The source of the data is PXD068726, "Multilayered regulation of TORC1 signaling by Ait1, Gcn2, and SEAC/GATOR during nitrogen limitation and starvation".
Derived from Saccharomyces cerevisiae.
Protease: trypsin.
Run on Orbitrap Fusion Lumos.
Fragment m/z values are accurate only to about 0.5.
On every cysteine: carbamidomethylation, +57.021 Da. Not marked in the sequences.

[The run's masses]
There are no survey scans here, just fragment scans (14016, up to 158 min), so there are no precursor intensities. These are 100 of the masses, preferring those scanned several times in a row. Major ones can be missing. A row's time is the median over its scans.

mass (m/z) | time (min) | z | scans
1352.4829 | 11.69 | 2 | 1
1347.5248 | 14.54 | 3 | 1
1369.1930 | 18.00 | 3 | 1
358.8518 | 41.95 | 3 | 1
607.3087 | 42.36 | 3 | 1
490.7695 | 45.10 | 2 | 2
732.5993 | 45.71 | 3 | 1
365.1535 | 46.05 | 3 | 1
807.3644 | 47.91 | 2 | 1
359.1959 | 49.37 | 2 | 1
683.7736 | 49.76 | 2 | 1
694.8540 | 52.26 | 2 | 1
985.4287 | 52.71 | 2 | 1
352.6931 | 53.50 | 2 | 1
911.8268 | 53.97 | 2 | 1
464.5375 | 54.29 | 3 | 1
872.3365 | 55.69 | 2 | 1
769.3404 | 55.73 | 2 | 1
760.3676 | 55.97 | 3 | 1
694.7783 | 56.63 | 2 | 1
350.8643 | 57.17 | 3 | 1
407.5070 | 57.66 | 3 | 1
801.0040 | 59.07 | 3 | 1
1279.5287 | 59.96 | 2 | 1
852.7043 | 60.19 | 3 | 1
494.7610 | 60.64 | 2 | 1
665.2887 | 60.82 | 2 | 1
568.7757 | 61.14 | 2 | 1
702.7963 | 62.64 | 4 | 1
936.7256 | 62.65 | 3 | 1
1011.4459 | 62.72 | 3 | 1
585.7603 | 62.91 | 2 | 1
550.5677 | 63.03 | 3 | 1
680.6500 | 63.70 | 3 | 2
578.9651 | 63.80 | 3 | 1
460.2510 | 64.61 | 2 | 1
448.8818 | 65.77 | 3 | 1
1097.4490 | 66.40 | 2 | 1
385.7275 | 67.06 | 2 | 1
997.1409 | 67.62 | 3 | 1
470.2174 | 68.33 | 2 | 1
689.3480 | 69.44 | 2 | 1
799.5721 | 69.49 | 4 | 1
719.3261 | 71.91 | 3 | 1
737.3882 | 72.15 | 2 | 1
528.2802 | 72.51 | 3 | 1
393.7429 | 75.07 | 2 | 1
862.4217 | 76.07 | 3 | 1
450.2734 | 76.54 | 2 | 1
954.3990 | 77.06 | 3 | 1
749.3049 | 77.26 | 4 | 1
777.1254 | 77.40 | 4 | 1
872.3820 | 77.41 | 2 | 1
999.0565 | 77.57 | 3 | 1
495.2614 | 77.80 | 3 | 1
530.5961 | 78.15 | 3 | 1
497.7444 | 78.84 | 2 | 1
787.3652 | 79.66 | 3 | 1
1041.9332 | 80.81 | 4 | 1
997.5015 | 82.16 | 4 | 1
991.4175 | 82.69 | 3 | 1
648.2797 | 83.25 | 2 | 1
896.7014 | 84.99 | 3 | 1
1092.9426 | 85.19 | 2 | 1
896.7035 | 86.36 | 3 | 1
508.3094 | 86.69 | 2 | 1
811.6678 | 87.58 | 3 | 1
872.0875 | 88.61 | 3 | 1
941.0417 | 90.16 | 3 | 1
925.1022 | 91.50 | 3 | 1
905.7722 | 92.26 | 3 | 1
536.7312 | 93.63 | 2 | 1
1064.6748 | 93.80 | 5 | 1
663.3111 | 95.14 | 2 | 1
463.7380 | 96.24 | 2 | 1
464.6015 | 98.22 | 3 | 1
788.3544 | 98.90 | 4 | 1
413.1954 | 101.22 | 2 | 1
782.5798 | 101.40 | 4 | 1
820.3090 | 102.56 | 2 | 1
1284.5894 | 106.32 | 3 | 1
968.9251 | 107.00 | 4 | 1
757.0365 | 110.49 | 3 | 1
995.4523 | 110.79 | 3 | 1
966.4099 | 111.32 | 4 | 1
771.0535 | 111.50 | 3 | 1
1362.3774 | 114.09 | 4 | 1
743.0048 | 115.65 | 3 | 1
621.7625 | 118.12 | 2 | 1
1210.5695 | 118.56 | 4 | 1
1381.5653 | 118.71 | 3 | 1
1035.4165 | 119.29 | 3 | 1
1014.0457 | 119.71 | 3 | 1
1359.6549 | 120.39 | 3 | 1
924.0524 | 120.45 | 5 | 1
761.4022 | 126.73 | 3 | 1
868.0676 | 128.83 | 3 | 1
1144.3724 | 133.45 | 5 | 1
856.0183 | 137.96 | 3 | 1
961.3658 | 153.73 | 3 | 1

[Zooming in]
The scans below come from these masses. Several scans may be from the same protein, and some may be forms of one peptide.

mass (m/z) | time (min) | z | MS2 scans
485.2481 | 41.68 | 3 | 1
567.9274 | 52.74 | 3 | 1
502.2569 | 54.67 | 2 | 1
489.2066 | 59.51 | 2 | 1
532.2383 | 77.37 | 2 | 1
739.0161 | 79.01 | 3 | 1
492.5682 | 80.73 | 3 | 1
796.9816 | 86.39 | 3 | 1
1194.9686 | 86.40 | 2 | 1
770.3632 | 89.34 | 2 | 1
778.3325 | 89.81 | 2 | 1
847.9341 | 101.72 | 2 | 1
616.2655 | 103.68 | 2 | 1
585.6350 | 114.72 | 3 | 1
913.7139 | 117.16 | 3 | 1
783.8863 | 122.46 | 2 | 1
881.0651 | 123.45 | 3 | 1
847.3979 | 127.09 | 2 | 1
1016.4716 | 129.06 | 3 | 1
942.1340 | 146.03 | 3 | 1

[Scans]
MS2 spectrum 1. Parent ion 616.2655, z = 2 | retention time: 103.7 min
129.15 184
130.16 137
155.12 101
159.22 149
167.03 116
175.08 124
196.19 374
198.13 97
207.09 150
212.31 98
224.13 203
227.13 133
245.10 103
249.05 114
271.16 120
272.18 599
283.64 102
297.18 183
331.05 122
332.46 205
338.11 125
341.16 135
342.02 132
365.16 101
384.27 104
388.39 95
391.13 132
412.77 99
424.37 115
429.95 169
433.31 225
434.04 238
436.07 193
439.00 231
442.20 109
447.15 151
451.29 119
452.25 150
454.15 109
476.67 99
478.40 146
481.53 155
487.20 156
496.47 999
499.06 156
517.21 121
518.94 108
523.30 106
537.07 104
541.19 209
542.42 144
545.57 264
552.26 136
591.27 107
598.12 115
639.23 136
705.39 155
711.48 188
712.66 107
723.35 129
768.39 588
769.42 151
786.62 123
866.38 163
Match: TS[Phospho]PGGLSIS[Phospho]PR
Estimated probability: 0.65
Alternative assignments: T[Phospho]SPGGLSIS[Phospho]PR [0.30]
From: Metallothionein expression activator (ACE2, P21192)
Matched peaks under the best match: y2 at 272.18, y8-H3PO4 at 768.39, y3 at 439.00, y5-H3PO4 at 541.19, y7-H3PO4 at 711.48, y8 at 866.38, y8-H3PO4 M+1 at 769.42, y4 at 552.26, y5 at 639.23, y3-H3PO4 at 341.16, a3 at 338.11, y1 at 175.08, y4-H3PO4 at 454.15, y7-H3PO4 M+1 at 712.66

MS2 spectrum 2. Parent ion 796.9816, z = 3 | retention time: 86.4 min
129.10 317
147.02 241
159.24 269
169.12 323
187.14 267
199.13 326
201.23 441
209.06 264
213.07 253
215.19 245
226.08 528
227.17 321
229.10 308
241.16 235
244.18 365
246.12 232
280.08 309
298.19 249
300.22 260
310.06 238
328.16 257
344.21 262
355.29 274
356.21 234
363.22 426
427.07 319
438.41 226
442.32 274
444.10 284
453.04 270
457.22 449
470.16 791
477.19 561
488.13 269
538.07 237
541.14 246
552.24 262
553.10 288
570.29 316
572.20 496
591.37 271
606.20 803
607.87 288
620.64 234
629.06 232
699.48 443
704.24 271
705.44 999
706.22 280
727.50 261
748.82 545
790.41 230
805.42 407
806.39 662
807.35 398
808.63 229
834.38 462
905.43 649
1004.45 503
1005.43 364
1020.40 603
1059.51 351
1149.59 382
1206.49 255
Match: ENEDVEVDT[Phospho]EEDAEVENSEK
Estimated probability: 0.99
From: Uncharacterized protein YFR016C (YFR016C, P43597)
Matched peaks: y6 at 705.44, y5 at 606.20, b4-H2O at 470.16, y8 at 905.43, y9 at 1020.40, y4 at 477.19, b2-H2O at 226.08, y7 at 834.38, y3 at 363.22, y10 at 1149.59, b2 at 244.18, y1-H2O at 129.10, b4 at 488.13, b3++ at 187.14, y1 at 147.02, b10++ at 620.64

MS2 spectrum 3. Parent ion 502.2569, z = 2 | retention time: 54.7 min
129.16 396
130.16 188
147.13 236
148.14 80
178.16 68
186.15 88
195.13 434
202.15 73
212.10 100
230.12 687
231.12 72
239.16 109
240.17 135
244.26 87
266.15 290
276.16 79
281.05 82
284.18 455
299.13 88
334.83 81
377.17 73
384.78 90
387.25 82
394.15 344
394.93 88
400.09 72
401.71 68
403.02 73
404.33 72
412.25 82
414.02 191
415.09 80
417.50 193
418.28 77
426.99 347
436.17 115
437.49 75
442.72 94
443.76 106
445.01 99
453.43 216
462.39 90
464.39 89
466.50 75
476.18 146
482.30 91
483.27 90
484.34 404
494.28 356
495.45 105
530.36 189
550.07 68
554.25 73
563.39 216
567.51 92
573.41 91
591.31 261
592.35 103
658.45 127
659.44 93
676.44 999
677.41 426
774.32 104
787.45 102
Match: TQLS[Phospho]PIHK
Estimated probability: 0.99
From: Metallothionein expression activator (ACE2, P21192)
Matched peaks: y6-H3PO4 at 676.44, b2 at 230.12, y2 at 284.18, y6-H3PO4 M+1 at 677.41, y1-H2O at 129.16, y4 at 494.28, y2-H2O at 266.15, y1 at 147.13, y5-H3PO4 at 563.39, precursor-H3PO4++ at 453.43, y4 M+1 at 495.45, y6 at 774.32, b2-H2O at 212.10, b4-H3PO4 at 412.25, a2 at 202.15, y7-H3PO4++ at 403.02

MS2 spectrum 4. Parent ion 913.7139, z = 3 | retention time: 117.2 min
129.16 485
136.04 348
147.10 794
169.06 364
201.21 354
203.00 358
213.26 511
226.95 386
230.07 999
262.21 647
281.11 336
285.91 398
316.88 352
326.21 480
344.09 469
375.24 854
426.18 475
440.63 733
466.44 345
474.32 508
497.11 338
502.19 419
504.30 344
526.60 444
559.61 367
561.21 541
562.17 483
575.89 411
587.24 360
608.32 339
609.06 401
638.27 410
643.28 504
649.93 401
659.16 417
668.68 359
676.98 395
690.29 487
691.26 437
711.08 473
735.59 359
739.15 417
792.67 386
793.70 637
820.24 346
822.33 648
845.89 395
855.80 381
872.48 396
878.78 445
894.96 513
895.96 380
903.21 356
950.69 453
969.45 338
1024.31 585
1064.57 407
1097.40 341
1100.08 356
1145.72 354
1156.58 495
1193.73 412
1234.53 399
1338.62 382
Match: NDSNDDNNGNNNNDASNLM[Oxidation]ESVLDK
Estimated probability: 0.99
From: ARS-binding factor 1 (ABF1, P14164)
Matched peaks: b2 at 230.07, y3 at 375.24, y1 at 147.10, y2 at 262.21, y5 at 561.21, y4 at 474.32, y6 at 690.29, y9 at 1064.57, y20++ at 1097.40

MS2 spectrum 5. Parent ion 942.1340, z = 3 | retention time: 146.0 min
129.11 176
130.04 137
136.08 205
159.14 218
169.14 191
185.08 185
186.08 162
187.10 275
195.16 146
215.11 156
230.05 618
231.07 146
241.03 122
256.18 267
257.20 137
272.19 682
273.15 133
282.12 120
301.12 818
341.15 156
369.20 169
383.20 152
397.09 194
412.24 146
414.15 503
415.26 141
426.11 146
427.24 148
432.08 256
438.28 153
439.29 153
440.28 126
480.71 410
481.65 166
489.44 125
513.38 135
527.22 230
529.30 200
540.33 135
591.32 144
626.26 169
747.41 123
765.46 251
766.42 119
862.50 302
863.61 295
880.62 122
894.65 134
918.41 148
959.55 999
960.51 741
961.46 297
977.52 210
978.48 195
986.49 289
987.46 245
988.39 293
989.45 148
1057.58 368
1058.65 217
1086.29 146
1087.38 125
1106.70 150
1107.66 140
Match: DNAIIVTTNSAN[Deamidated]GGYQFPPPTLIS[Phospho]PR
Estimated probability: 0.60
Alternative assignments: DNAIIVTTN[Deamidated]SANGGYQFPPPTLIS[Phospho]PR [0.20]; DNAIIVTTNSANGGYQFPPPTLIS[Phospho]PR as its M+1 isotope [0.10]
From: Metallothionein expression activator (ACE2, P21192)
Matched peaks under the best match: y9-H3PO4 at 959.55, b3 at 301.12, y8 at 960.51, y2 at 272.19, b2 at 230.05, b4 at 414.15, y8++ at 480.71, y9 at 1057.58, y8-H3PO4 at 862.50, y8 M+1 at 961.46, y7-H3PO4 at 765.46, b5 at 527.22, y9 M+1 at 1058.65, Y immonium at 136.08, y9++ at 529.30, y3-H3PO4 at 341.15, y10-H3PO4 at 1106.70, b4 M+1 at 415.26, y6 at 766.42

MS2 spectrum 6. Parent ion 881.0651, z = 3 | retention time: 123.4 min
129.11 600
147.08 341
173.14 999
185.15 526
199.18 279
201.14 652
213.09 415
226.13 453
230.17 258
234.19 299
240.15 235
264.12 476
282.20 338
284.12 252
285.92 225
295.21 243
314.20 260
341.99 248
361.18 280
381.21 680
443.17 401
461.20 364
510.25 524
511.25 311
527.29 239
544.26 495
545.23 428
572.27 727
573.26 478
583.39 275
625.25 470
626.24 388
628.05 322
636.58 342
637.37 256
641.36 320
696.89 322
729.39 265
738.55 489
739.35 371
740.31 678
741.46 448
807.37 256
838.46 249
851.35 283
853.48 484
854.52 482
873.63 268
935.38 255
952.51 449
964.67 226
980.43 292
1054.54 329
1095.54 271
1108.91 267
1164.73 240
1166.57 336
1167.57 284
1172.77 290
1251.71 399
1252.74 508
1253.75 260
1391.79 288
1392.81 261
Match: AEQGDLDS[Phospho]PKEPQADELLDEFSK
Estimated probability: 0.99
From: SAGA complex/NuA4 acetyltransferase complex subunit TRA1 (TRA1, P38811)
Matched peaks: a2 at 173.14, y3 at 381.21, b2 at 201.14, y1-H2O at 129.11, y4 at 510.25, b13++ at 738.55, y5 at 625.25, b17++ at 952.51, y1 at 147.08, y10 at 1166.57, y2 at 234.19, y8 at 980.43, y12 at 1391.79, y10 M+1 at 1167.57, y7 at 851.35, y9 at 1095.54, y15++ at 873.63, b7 or b13-H2O++ at 729.39, y12 M+1 at 1392.81

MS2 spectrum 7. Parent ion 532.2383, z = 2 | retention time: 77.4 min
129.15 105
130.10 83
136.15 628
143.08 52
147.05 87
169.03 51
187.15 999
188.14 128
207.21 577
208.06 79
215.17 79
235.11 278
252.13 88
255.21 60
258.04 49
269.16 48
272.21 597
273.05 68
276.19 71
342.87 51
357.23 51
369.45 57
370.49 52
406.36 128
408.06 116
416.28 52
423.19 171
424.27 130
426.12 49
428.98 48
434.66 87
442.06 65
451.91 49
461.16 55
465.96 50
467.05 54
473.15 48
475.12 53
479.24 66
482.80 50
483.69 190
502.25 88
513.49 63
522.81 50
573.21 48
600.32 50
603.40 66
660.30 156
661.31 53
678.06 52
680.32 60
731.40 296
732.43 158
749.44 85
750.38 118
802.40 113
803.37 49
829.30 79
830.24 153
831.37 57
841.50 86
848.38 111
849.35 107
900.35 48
Match: YAAGTFT[Phospho]PR
Estimated probability: 0.95
From: Metallothionein expression activator (ACE2, P21192)
Matched peaks: y2 at 272.21, a2 at 207.21, y7-H3PO4 at 731.40, b2 at 235.11, precursor-H3PO4++ at 483.69, y7-H3PO4 M+1 at 732.43, y6-H3PO4 at 660.30, y7-H2O++ at 406.36, y8-H3PO4 at 802.40, y4-H3PO4 at 502.25, y7 at 829.30, y5-H3PO4 at 603.40, y2-NH3 at 255.21, y6-H3PO4 M+1 at 661.31, y4 at 600.32, y8-H3PO4 M+1 at 803.37, y8 at 900.35

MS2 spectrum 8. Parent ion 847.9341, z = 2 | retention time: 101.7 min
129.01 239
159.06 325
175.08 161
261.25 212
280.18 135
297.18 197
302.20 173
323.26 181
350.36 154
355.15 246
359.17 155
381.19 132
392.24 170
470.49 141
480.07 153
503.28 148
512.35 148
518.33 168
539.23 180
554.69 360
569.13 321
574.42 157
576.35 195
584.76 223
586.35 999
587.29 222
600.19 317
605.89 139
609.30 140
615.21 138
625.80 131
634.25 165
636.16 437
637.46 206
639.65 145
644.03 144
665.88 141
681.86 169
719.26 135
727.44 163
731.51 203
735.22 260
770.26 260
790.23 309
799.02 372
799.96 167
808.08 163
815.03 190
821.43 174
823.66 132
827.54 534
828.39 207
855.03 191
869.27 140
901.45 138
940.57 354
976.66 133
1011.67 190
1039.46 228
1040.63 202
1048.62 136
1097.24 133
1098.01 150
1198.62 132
Match: KS[Phospho]DSGTVLGAIPLNSR
Estimated probability: 0.60
Alternative assignments: KSDS[Phospho]GTVLGAIPLNSR [0.30]; KSDSGT[Phospho]VLGAIPLNSR [0.05]
From: AN1-type zinc finger protein TMC1 (TMC1, Q08422)
Matched peaks under the best match: y5 at 586.35, y8 at 827.54, precursor-H3PO4++ at 799.02, b12-H3PO4++ at 554.69, y9 at 940.57, y7 or b8-H3PO4 at 770.26, y10 at 1039.46, y5 M+1 at 587.29, y8 M+1 at 828.39, y1 at 175.08, y3-NH3 at 359.17, b4-H2O at 480.07

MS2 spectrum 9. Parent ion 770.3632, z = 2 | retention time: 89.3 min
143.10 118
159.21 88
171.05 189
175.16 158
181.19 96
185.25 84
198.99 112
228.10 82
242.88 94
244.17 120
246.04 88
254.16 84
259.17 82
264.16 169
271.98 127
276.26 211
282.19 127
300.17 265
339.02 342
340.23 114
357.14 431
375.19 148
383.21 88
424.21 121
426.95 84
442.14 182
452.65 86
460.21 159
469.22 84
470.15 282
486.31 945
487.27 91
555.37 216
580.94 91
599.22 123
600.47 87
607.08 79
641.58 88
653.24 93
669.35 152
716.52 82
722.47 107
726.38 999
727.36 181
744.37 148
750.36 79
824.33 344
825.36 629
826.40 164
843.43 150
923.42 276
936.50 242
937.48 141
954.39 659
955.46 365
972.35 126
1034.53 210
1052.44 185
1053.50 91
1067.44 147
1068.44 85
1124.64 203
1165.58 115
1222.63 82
Match: ESTGIEVGNS[Phospho]PITR
Estimated probability: 0.99
From: Uncharacterized protein YFR016C (YFR016C, P43597)
Matched peaks: y7-H3PO4 at 726.38, y4 at 486.31, y9-H3PO4 at 954.39, y8-H3PO4 at 825.36, b4-H2O at 357.14, y9-H3PO4 M+1 at 955.46, y7 at 824.33, b5-H2O at 470.15, y8 at 923.42, b3-H2O at 300.17, y5-H3PO4 at 555.37, y2 at 276.26, y11-H3PO4 at 1124.64, y9 at 1052.44, y7-H3PO4 M+1 at 727.36, y8-H3PO4 M+1 at 826.40, a5 at 460.21, y1 at 175.16, y6-H3PO4 at 669.35, b4 at 375.19, b6-H2O at 599.22, y10 at 1165.58, b2-H2O at 198.99, y5 at 653.24, y4 M+1 at 487.27, y2-NH3 at 259.17, y11 at 1222.63, y6-NH3 at 750.36

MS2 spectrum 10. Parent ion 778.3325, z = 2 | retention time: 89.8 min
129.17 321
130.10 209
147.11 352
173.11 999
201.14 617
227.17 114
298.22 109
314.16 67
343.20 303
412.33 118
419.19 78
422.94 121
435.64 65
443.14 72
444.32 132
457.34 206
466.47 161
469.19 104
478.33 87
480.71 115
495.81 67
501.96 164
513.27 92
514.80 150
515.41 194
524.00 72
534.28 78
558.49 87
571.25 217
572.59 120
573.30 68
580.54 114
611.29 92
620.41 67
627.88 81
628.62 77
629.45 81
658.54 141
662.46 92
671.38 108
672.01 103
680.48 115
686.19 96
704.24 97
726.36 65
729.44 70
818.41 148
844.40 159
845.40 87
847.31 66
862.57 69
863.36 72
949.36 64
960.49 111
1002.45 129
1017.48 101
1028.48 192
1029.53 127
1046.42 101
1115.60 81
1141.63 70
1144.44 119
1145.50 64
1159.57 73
Match: SLLDS[Phospho]PHDTS[Phospho]PVK
Estimated probability: 0.85
Alternative assignments: SLLDS[Phospho]PHDT[Phospho]SPVK [0.10]
From: Metallothionein expression activator (ACE2, P21192)
Matched peaks under the best match: a2 at 173.11, b2 at 201.14, y1 at 147.11, y1-H2O at 129.17, y3 at 343.20, y9-H3PO4++ at 515.41, b9-H2O at 1028.48, y10-H3PO4 at 1144.44, y4-H3PO4 at 412.33, y8++ at 480.71, y8 at 960.49, b9 at 1046.42, y5 at 611.29, y5-H3PO4 at 513.27, b10-H3PO4++ at 558.49, y11-H3PO4++ at 629.45, b10-H3PO4 at 1115.60, y7 at 863.36, y8-H3PO4 at 862.57, b3 at 314.16, b8-H3PO4 at 847.31, y6 at 726.36, y10-H3PO4 M+1 at 1145.50

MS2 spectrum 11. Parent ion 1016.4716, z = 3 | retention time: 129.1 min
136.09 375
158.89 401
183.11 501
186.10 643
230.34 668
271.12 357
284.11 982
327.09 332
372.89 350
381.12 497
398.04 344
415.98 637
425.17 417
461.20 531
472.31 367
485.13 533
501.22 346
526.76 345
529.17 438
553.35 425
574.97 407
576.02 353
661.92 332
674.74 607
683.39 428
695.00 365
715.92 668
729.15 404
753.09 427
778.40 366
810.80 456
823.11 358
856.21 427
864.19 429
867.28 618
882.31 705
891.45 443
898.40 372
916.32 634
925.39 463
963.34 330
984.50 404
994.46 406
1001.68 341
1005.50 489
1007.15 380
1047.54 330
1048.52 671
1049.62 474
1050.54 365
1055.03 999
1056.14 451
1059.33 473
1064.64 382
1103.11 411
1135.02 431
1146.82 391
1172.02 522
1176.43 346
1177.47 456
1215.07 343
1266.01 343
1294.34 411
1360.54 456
Match: DNADLPVDPYHLS[Phospho]PQQQPSNNLFGSGR as its M+1 isotope
Estimated probability: 0.60
Alternative assignments: DNADLPVDPY[Phospho]HLSPQQQPSNNLFGSGR as its M+1 isotope [0.10]
From: Chitin synthase 2 (CHS2, P14180), if the peptide is right
Matched peaks under the best match: y10 at 1048.52, y24+++ at 916.32, y10 M+1 at 1049.62, b5 at 529.17, y8 at 864.19, Y immonium at 136.09, b15-H3PO4++ at 823.11, y11 at 1176.43

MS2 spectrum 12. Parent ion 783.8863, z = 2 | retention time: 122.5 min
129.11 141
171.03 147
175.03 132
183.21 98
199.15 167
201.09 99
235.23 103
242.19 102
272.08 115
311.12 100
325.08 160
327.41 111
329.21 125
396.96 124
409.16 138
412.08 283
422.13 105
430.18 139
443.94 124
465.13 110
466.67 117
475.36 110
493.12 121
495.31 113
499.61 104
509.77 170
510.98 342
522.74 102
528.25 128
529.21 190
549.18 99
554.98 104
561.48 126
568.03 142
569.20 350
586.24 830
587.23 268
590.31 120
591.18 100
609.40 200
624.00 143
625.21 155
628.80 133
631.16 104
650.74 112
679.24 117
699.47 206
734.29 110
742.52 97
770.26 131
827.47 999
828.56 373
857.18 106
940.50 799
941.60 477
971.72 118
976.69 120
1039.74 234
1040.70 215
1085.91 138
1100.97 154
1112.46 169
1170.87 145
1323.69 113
Match: SDS[Phospho]GTVLGAIPLNSR
Estimated probability: 0.60
Alternative assignments: S[Phospho]DSGTVLGAIPLNSR [0.30]; SDSGT[Phospho]VLGAIPLNSR [0.05]
From: AN1-type zinc finger protein TMC1 (TMC1, Q08422)
Matched peaks under the best match: y8 at 827.47, y5 at 586.24, y9 at 940.50, y9 M+1 at 941.60, y8 M+1 at 828.56, y5 M+1 at 587.23, y10 at 1039.74, y6 at 699.47, b6-H3PO4 at 529.21, b5-H3PO4 at 430.18, b4-H2O at 409.16, y1 or a2 at 175.03, y7 or b9-H3PO4 at 770.26, b5 at 528.25, b4-H3PO4 at 329.21, b3-H3PO4 at 272.08

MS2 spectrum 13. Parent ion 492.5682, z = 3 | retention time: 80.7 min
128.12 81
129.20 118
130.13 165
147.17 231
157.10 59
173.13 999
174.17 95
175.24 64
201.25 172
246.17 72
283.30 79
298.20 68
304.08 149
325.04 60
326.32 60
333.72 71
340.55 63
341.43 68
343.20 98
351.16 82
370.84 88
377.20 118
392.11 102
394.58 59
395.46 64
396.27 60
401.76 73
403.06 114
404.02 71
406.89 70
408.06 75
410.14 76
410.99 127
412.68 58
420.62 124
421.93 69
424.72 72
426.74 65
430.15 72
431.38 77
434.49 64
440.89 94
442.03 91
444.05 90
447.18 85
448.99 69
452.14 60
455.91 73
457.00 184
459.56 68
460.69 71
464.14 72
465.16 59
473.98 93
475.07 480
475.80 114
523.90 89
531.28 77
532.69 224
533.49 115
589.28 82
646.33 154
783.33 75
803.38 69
Compared with scan 10, the neutral mass is about 79.97 Da lighter. The peaks in common include that scan's b2, y1 and y3. Moved by the same mass, divided by the ion's charge: scan 10's y5 to 531.28, y6 to 646.33, y7 to 783.33, y8++ to 440.89.
Match: SLLDS[Phospho]PHDTSPVK
Estimated probability: 0.99
From: Metallothionein expression activator (ACE2, P21192)
Matched peaks: a2 at 173.13, b9-H3PO4++ at 475.07, y1 at 147.17, b2 at 201.25, y1-NH3 at 130.13, y6 at 646.33, y1-H2O at 129.20, y7++ at 392.11, y3 at 343.20, y8++ at 440.89, b9++ at 523.90, y11-H3PO4++ at 589.28, y5 at 531.28, y7 at 783.33, y2 at 246.17, y4 at 430.15, b6-H3PO4++ at 298.20

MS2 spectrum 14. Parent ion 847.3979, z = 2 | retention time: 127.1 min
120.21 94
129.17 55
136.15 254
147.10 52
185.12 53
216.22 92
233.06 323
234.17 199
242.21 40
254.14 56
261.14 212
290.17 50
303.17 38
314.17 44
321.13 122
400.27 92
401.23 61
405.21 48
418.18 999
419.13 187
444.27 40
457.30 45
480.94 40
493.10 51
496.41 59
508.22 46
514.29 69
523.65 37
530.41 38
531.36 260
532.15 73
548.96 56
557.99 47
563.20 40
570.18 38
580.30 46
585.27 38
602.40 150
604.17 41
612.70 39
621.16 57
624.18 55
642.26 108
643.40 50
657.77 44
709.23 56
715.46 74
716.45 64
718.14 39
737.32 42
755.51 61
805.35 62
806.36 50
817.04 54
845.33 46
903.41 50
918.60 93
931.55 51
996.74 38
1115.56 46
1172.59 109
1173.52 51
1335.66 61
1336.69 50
Match: FLYGS[Phospho]DSELALPSSK
Estimated probability: 0.90
Alternative assignments: FLYGSDS[Phospho]ELALPSSK [0.05]
From: Pre-mRNA polyadenylation factor FIP1 (FIP1, P45976)
Matched peaks under the best match: y4 at 418.18, a2 at 233.06, y5 at 531.36, Y immonium at 136.15, b2 at 261.14, y2 at 234.17, y4 M+1 at 419.13, y6 at 602.40, y3 at 321.13, y12-H3PO4 at 1172.59, y4-H2O at 400.27, y2-H2O at 216.22, y7 at 715.46, y5-NH3 at 514.29, y13-H3PO4 at 1335.66, y1-H2O at 129.17, y1 at 147.10, y9 at 931.55, y12-H3PO4 M+1 at 1173.52, y13-H3PO4 M+1 at 1336.69, y11-H3PO4 at 1115.56, y3-H2O at 303.17, y6-NH3 at 585.27

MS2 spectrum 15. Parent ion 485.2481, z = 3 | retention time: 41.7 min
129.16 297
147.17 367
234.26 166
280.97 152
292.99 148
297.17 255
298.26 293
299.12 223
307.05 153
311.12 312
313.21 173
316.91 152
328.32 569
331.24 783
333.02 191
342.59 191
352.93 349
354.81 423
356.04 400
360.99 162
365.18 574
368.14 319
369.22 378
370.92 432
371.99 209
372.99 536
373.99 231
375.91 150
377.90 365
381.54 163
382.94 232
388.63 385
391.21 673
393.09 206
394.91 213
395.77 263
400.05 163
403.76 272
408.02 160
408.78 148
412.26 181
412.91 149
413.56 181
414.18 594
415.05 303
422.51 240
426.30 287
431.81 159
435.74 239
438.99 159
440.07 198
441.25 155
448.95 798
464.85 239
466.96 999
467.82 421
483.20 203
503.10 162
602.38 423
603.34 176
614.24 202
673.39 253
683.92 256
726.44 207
Match: KRSGS[Phospho]NAAASLPSK
Estimated probability: 0.75
Alternative assignments: KRS[Phospho]GSNAAASLPSK [0.25]
From: DNA-directed RNA polymerase III subunit RPC3 (RPC82, P32349)
Matched peaks under the best match: y3 at 331.24, b7++ at 391.21, y8++ at 372.99, y6 at 602.38, y1 at 147.17, b8-H3PO4++ at 377.90, y1-H2O at 129.16, y7 at 673.39, b4-NH3 at 412.26, y6 M+1 at 603.34, y3-H2O at 313.21, y2 at 234.26

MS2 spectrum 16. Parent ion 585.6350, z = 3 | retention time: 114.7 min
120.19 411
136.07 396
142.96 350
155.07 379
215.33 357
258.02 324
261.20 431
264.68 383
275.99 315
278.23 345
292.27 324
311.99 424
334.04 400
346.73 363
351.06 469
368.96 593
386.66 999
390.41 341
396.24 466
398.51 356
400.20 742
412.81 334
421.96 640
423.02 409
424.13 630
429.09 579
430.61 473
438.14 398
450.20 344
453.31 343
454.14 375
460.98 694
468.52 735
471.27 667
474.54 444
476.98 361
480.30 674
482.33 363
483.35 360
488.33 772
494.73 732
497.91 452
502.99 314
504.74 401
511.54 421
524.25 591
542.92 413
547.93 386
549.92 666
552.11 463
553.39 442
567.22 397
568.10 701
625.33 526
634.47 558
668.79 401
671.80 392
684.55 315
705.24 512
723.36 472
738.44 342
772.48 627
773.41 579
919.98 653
Match: RGLS[Phospho]GTAIFGFLGHNK
Estimated probability: 0.85
Alternative assignments: RGLSGT[Phospho]AIFGFLGHNK [0.10]
From: Metallothionein expression activator (ACE2, P21192)
Matched peaks under the best match: y7 at 772.48, b7 at 723.36, precursor-H3PO4+++ at 553.39, y2 at 261.20, F immonium at 120.19

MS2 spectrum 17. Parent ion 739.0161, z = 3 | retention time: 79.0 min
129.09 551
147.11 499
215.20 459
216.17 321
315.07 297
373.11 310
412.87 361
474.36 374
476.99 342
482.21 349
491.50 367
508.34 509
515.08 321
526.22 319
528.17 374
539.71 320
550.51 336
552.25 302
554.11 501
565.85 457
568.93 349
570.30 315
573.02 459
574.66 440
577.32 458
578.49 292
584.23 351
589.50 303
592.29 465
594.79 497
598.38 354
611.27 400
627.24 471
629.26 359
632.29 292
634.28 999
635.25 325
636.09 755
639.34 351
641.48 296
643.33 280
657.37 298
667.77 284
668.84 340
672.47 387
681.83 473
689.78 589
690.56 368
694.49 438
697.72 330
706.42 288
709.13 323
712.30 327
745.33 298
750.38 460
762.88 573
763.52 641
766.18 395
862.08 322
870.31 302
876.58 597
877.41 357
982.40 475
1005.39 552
Match: QS[Phospho]EAGEKSSIIEIEGSANSAK
Estimated probability: 0.45
Alternative assignments: QSEAGEKSS[Phospho]IIEIEGSANSAK [0.25]; QSEAGEKS[Phospho]SIIEIEGSANSAK [0.15]
From: Uncharacterized protein YFR016C (YFR016C, P43597)
Matched peaks under the best match: y7 at 634.28, y8 at 763.52, y9 at 876.58, y10 at 1005.39, y1-H2O at 129.09, y1 at 147.11, y6 at 577.32, y9 M+1 at 877.41, b6-H3PO4 at 584.23, b7-H3PO4 at 712.30, y7 M+1 at 635.25, y8-H2O at 745.33, precursor-H3PO4+++ at 706.42

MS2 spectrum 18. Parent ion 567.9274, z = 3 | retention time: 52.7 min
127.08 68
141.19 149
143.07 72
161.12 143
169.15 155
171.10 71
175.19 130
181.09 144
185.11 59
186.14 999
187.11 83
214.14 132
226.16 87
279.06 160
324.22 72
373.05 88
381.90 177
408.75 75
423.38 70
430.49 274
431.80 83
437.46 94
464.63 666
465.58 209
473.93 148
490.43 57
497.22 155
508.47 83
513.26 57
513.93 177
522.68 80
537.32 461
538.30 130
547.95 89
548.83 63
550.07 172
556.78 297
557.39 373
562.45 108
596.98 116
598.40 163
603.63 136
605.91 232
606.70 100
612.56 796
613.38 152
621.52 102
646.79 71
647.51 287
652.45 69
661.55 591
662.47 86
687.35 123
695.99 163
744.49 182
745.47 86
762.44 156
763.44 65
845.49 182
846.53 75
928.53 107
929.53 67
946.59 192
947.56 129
Match: NVPT[Phospho]PSPS[Phospho]PKPQHR
Estimated probability: 0.75
Alternative assignments: NVPT[Phospho]PS[Phospho]PSPKPQHR [0.20]
From: Fatty acid elongase 2 (ELO2, P25358)
Matched peaks under the best match: a2 at 186.14, y4 at 537.32, y9++ at 557.39, y10++ at 605.91, y8++ at 513.93, y6++ at 381.90, b12++ or y12-H3PO4++ at 695.99, y6 at 762.44, b2 at 214.14, y4 M+1 at 538.30, y1 at 175.19, y8-H3PO4 at 928.53, y9-H3PO4++ at 508.47, b12-H3PO4++ at 646.79, y6 M+1 at 763.44

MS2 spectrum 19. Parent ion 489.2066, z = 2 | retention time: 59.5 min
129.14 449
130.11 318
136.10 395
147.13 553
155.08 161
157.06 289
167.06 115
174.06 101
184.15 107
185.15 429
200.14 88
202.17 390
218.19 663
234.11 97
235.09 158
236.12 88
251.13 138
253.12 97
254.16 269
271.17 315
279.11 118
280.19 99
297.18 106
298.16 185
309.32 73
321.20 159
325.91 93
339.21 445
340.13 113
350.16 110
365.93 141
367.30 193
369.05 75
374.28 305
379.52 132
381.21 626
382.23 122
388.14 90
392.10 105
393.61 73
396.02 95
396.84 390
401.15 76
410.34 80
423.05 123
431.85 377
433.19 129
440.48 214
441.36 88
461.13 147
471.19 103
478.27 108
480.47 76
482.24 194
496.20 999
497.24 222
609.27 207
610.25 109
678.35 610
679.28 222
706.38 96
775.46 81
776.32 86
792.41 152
Match: SNS[Phospho]IDYAK
Estimated probability: 0.98
From: ARS-binding factor 1 (ABF1, P14164)
Matched peaks: y4 at 496.20, y2 at 218.19, y3 at 381.21, y6-H3PO4 at 678.35, y1 at 147.13, y1-H2O at 129.14, b2-NH3 at 185.15, Y immonium at 136.10, b2 at 202.17, y7-H3PO4++ at 396.84, b3-H3PO4 at 271.17, y4 M+1 at 497.24, y6-H3PO4 M+1 at 679.28, y5 at 609.27, b4 at 482.24, y7-H3PO4 at 792.41, y3 M+1 at 382.23, y5 M+1 at 610.25, y4-H2O at 478.27, b2-H2O at 184.15, a2 at 174.06, y2-H2O at 200.14, y6 at 776.32, precursor-H2O++ at 480.47, b3 at 369.05

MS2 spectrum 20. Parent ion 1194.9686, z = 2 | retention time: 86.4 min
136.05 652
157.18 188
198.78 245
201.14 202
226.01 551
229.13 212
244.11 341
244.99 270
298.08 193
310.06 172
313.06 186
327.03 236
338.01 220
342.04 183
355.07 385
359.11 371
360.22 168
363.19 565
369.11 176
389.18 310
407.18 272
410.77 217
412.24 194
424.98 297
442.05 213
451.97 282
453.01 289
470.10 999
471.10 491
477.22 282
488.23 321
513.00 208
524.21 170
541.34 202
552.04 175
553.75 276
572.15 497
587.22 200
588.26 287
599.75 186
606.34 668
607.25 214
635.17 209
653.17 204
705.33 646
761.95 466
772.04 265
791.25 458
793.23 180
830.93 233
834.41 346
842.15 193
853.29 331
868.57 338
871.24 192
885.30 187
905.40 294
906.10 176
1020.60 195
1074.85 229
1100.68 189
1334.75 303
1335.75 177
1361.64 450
The same neutral mass as scan 2, in a different charge state and at about the same time. Shared peaks include that scan's b4, y3, y4, y5, y6, y7, y8 and y9.
Match: ENEDVEVDT[Phospho]EEDAEVENSEK
Estimated probability: 0.99
From: Uncharacterized protein YFR016C (YFR016C, P43597)
Matched peaks: b4-H2O at 470.10, y5 at 606.34, y6 at 705.33, y3 at 363.19, b2-H2O at 226.01, y12-H3PO4 at 1361.64, b3-H2O at 355.07, y7 at 834.41, b2 at 244.11, b4 at 488.23, y8 at 905.40, y5-H2O at 588.26, y4 at 477.22, y5 M+1 at 607.25, b5 at 587.22, y9 at 1020.60

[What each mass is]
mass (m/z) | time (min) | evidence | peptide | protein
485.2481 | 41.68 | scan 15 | KRSGS[Phospho]NAAASLPSK (site uncertain) | RPC82
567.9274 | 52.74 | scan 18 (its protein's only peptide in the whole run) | NVPT[Phospho]PSPS[Phospho]PKPQHR (site uncertain) | ELO2 (rests on one peptide)
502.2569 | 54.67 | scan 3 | TQLS[Phospho]PIHK | ACE2
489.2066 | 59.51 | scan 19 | SNS[Phospho]IDYAK | ABF1
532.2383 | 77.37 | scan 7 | YAAGTFT[Phospho]PR | ACE2
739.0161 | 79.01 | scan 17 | QS[Phospho]EAGEKSSIIEIEGSANSAK (site uncertain) | YFR016C
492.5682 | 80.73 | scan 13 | SLLDS[Phospho]PHDTSPVK | ACE2
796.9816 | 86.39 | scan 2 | ENEDVEVDT[Phospho]EEDAEVENSEK | YFR016C
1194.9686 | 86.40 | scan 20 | ENEDVEVDT[Phospho]EEDAEVENSEK | YFR016C
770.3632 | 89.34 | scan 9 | ESTGIEVGNS[Phospho]PITR | YFR016C
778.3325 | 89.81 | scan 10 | SLLDS[Phospho]PHDTS[Phospho]PVK (site uncertain) | ACE2
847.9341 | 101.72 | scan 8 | KS[Phospho]DSGTVLGAIPLNSR (site uncertain) | TMC1
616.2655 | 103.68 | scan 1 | TS[Phospho]PGGLSIS[Phospho]PR (site uncertain) | ACE2
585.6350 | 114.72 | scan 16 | RGLS[Phospho]GTAIFGFLGHNK (site uncertain) | ACE2
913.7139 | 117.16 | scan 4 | NDSNDDNNGNNNNDASNLM[Oxidation]ESVLDK | ABF1
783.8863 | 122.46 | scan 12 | SDS[Phospho]GTVLGAIPLNSR (site uncertain) | TMC1
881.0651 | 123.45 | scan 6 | AEQGDLDS[Phospho]PKEPQADELLDEFSK | TRA1
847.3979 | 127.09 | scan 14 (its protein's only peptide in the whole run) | FLYGS[Phospho]DSELALPSSK (site uncertain) | FIP1 (rests on one peptide)
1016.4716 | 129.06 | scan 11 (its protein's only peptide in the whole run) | DNADLPVDPYHLS[Phospho]PQQQPSNNLFGSGR as its M+1 isotope (uncertain) | CHS2, if the peptide is right (rests on one peptide)
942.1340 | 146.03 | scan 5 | DNAIIVTTNSAN[Deamidated]GGYQFPPPTLIS[Phospho]PR (uncertain) | ACE2

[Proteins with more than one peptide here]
- Scans 1, 3, 5, 7, 10, 13 and 16: 6 peptides of Metallothionein expression activator (ACE2, P21192). These scans cover residues 119-134, 269-294, 384-394, 416-432 and 705-717 of its 770 residues.
- Scans 2, 9, 17 and 20: 3 peptides of Uncharacterized protein YFR016C (YFR016C, P43597). These scans cover residues 171-184, 522-542 and 853-872 of its 1233 residues.
- Scans 4 and 19: 2 peptides of ARS-binding factor 1 (ABF1, P14164). These scans cover residues 465-472 and 494-518 of its 731 residues.
- Scans 8 and 12: 2 peptides of AN1-type zinc finger protein TMC1 (TMC1, Q08422). These scans cover residues 40-55 of its 150 residues.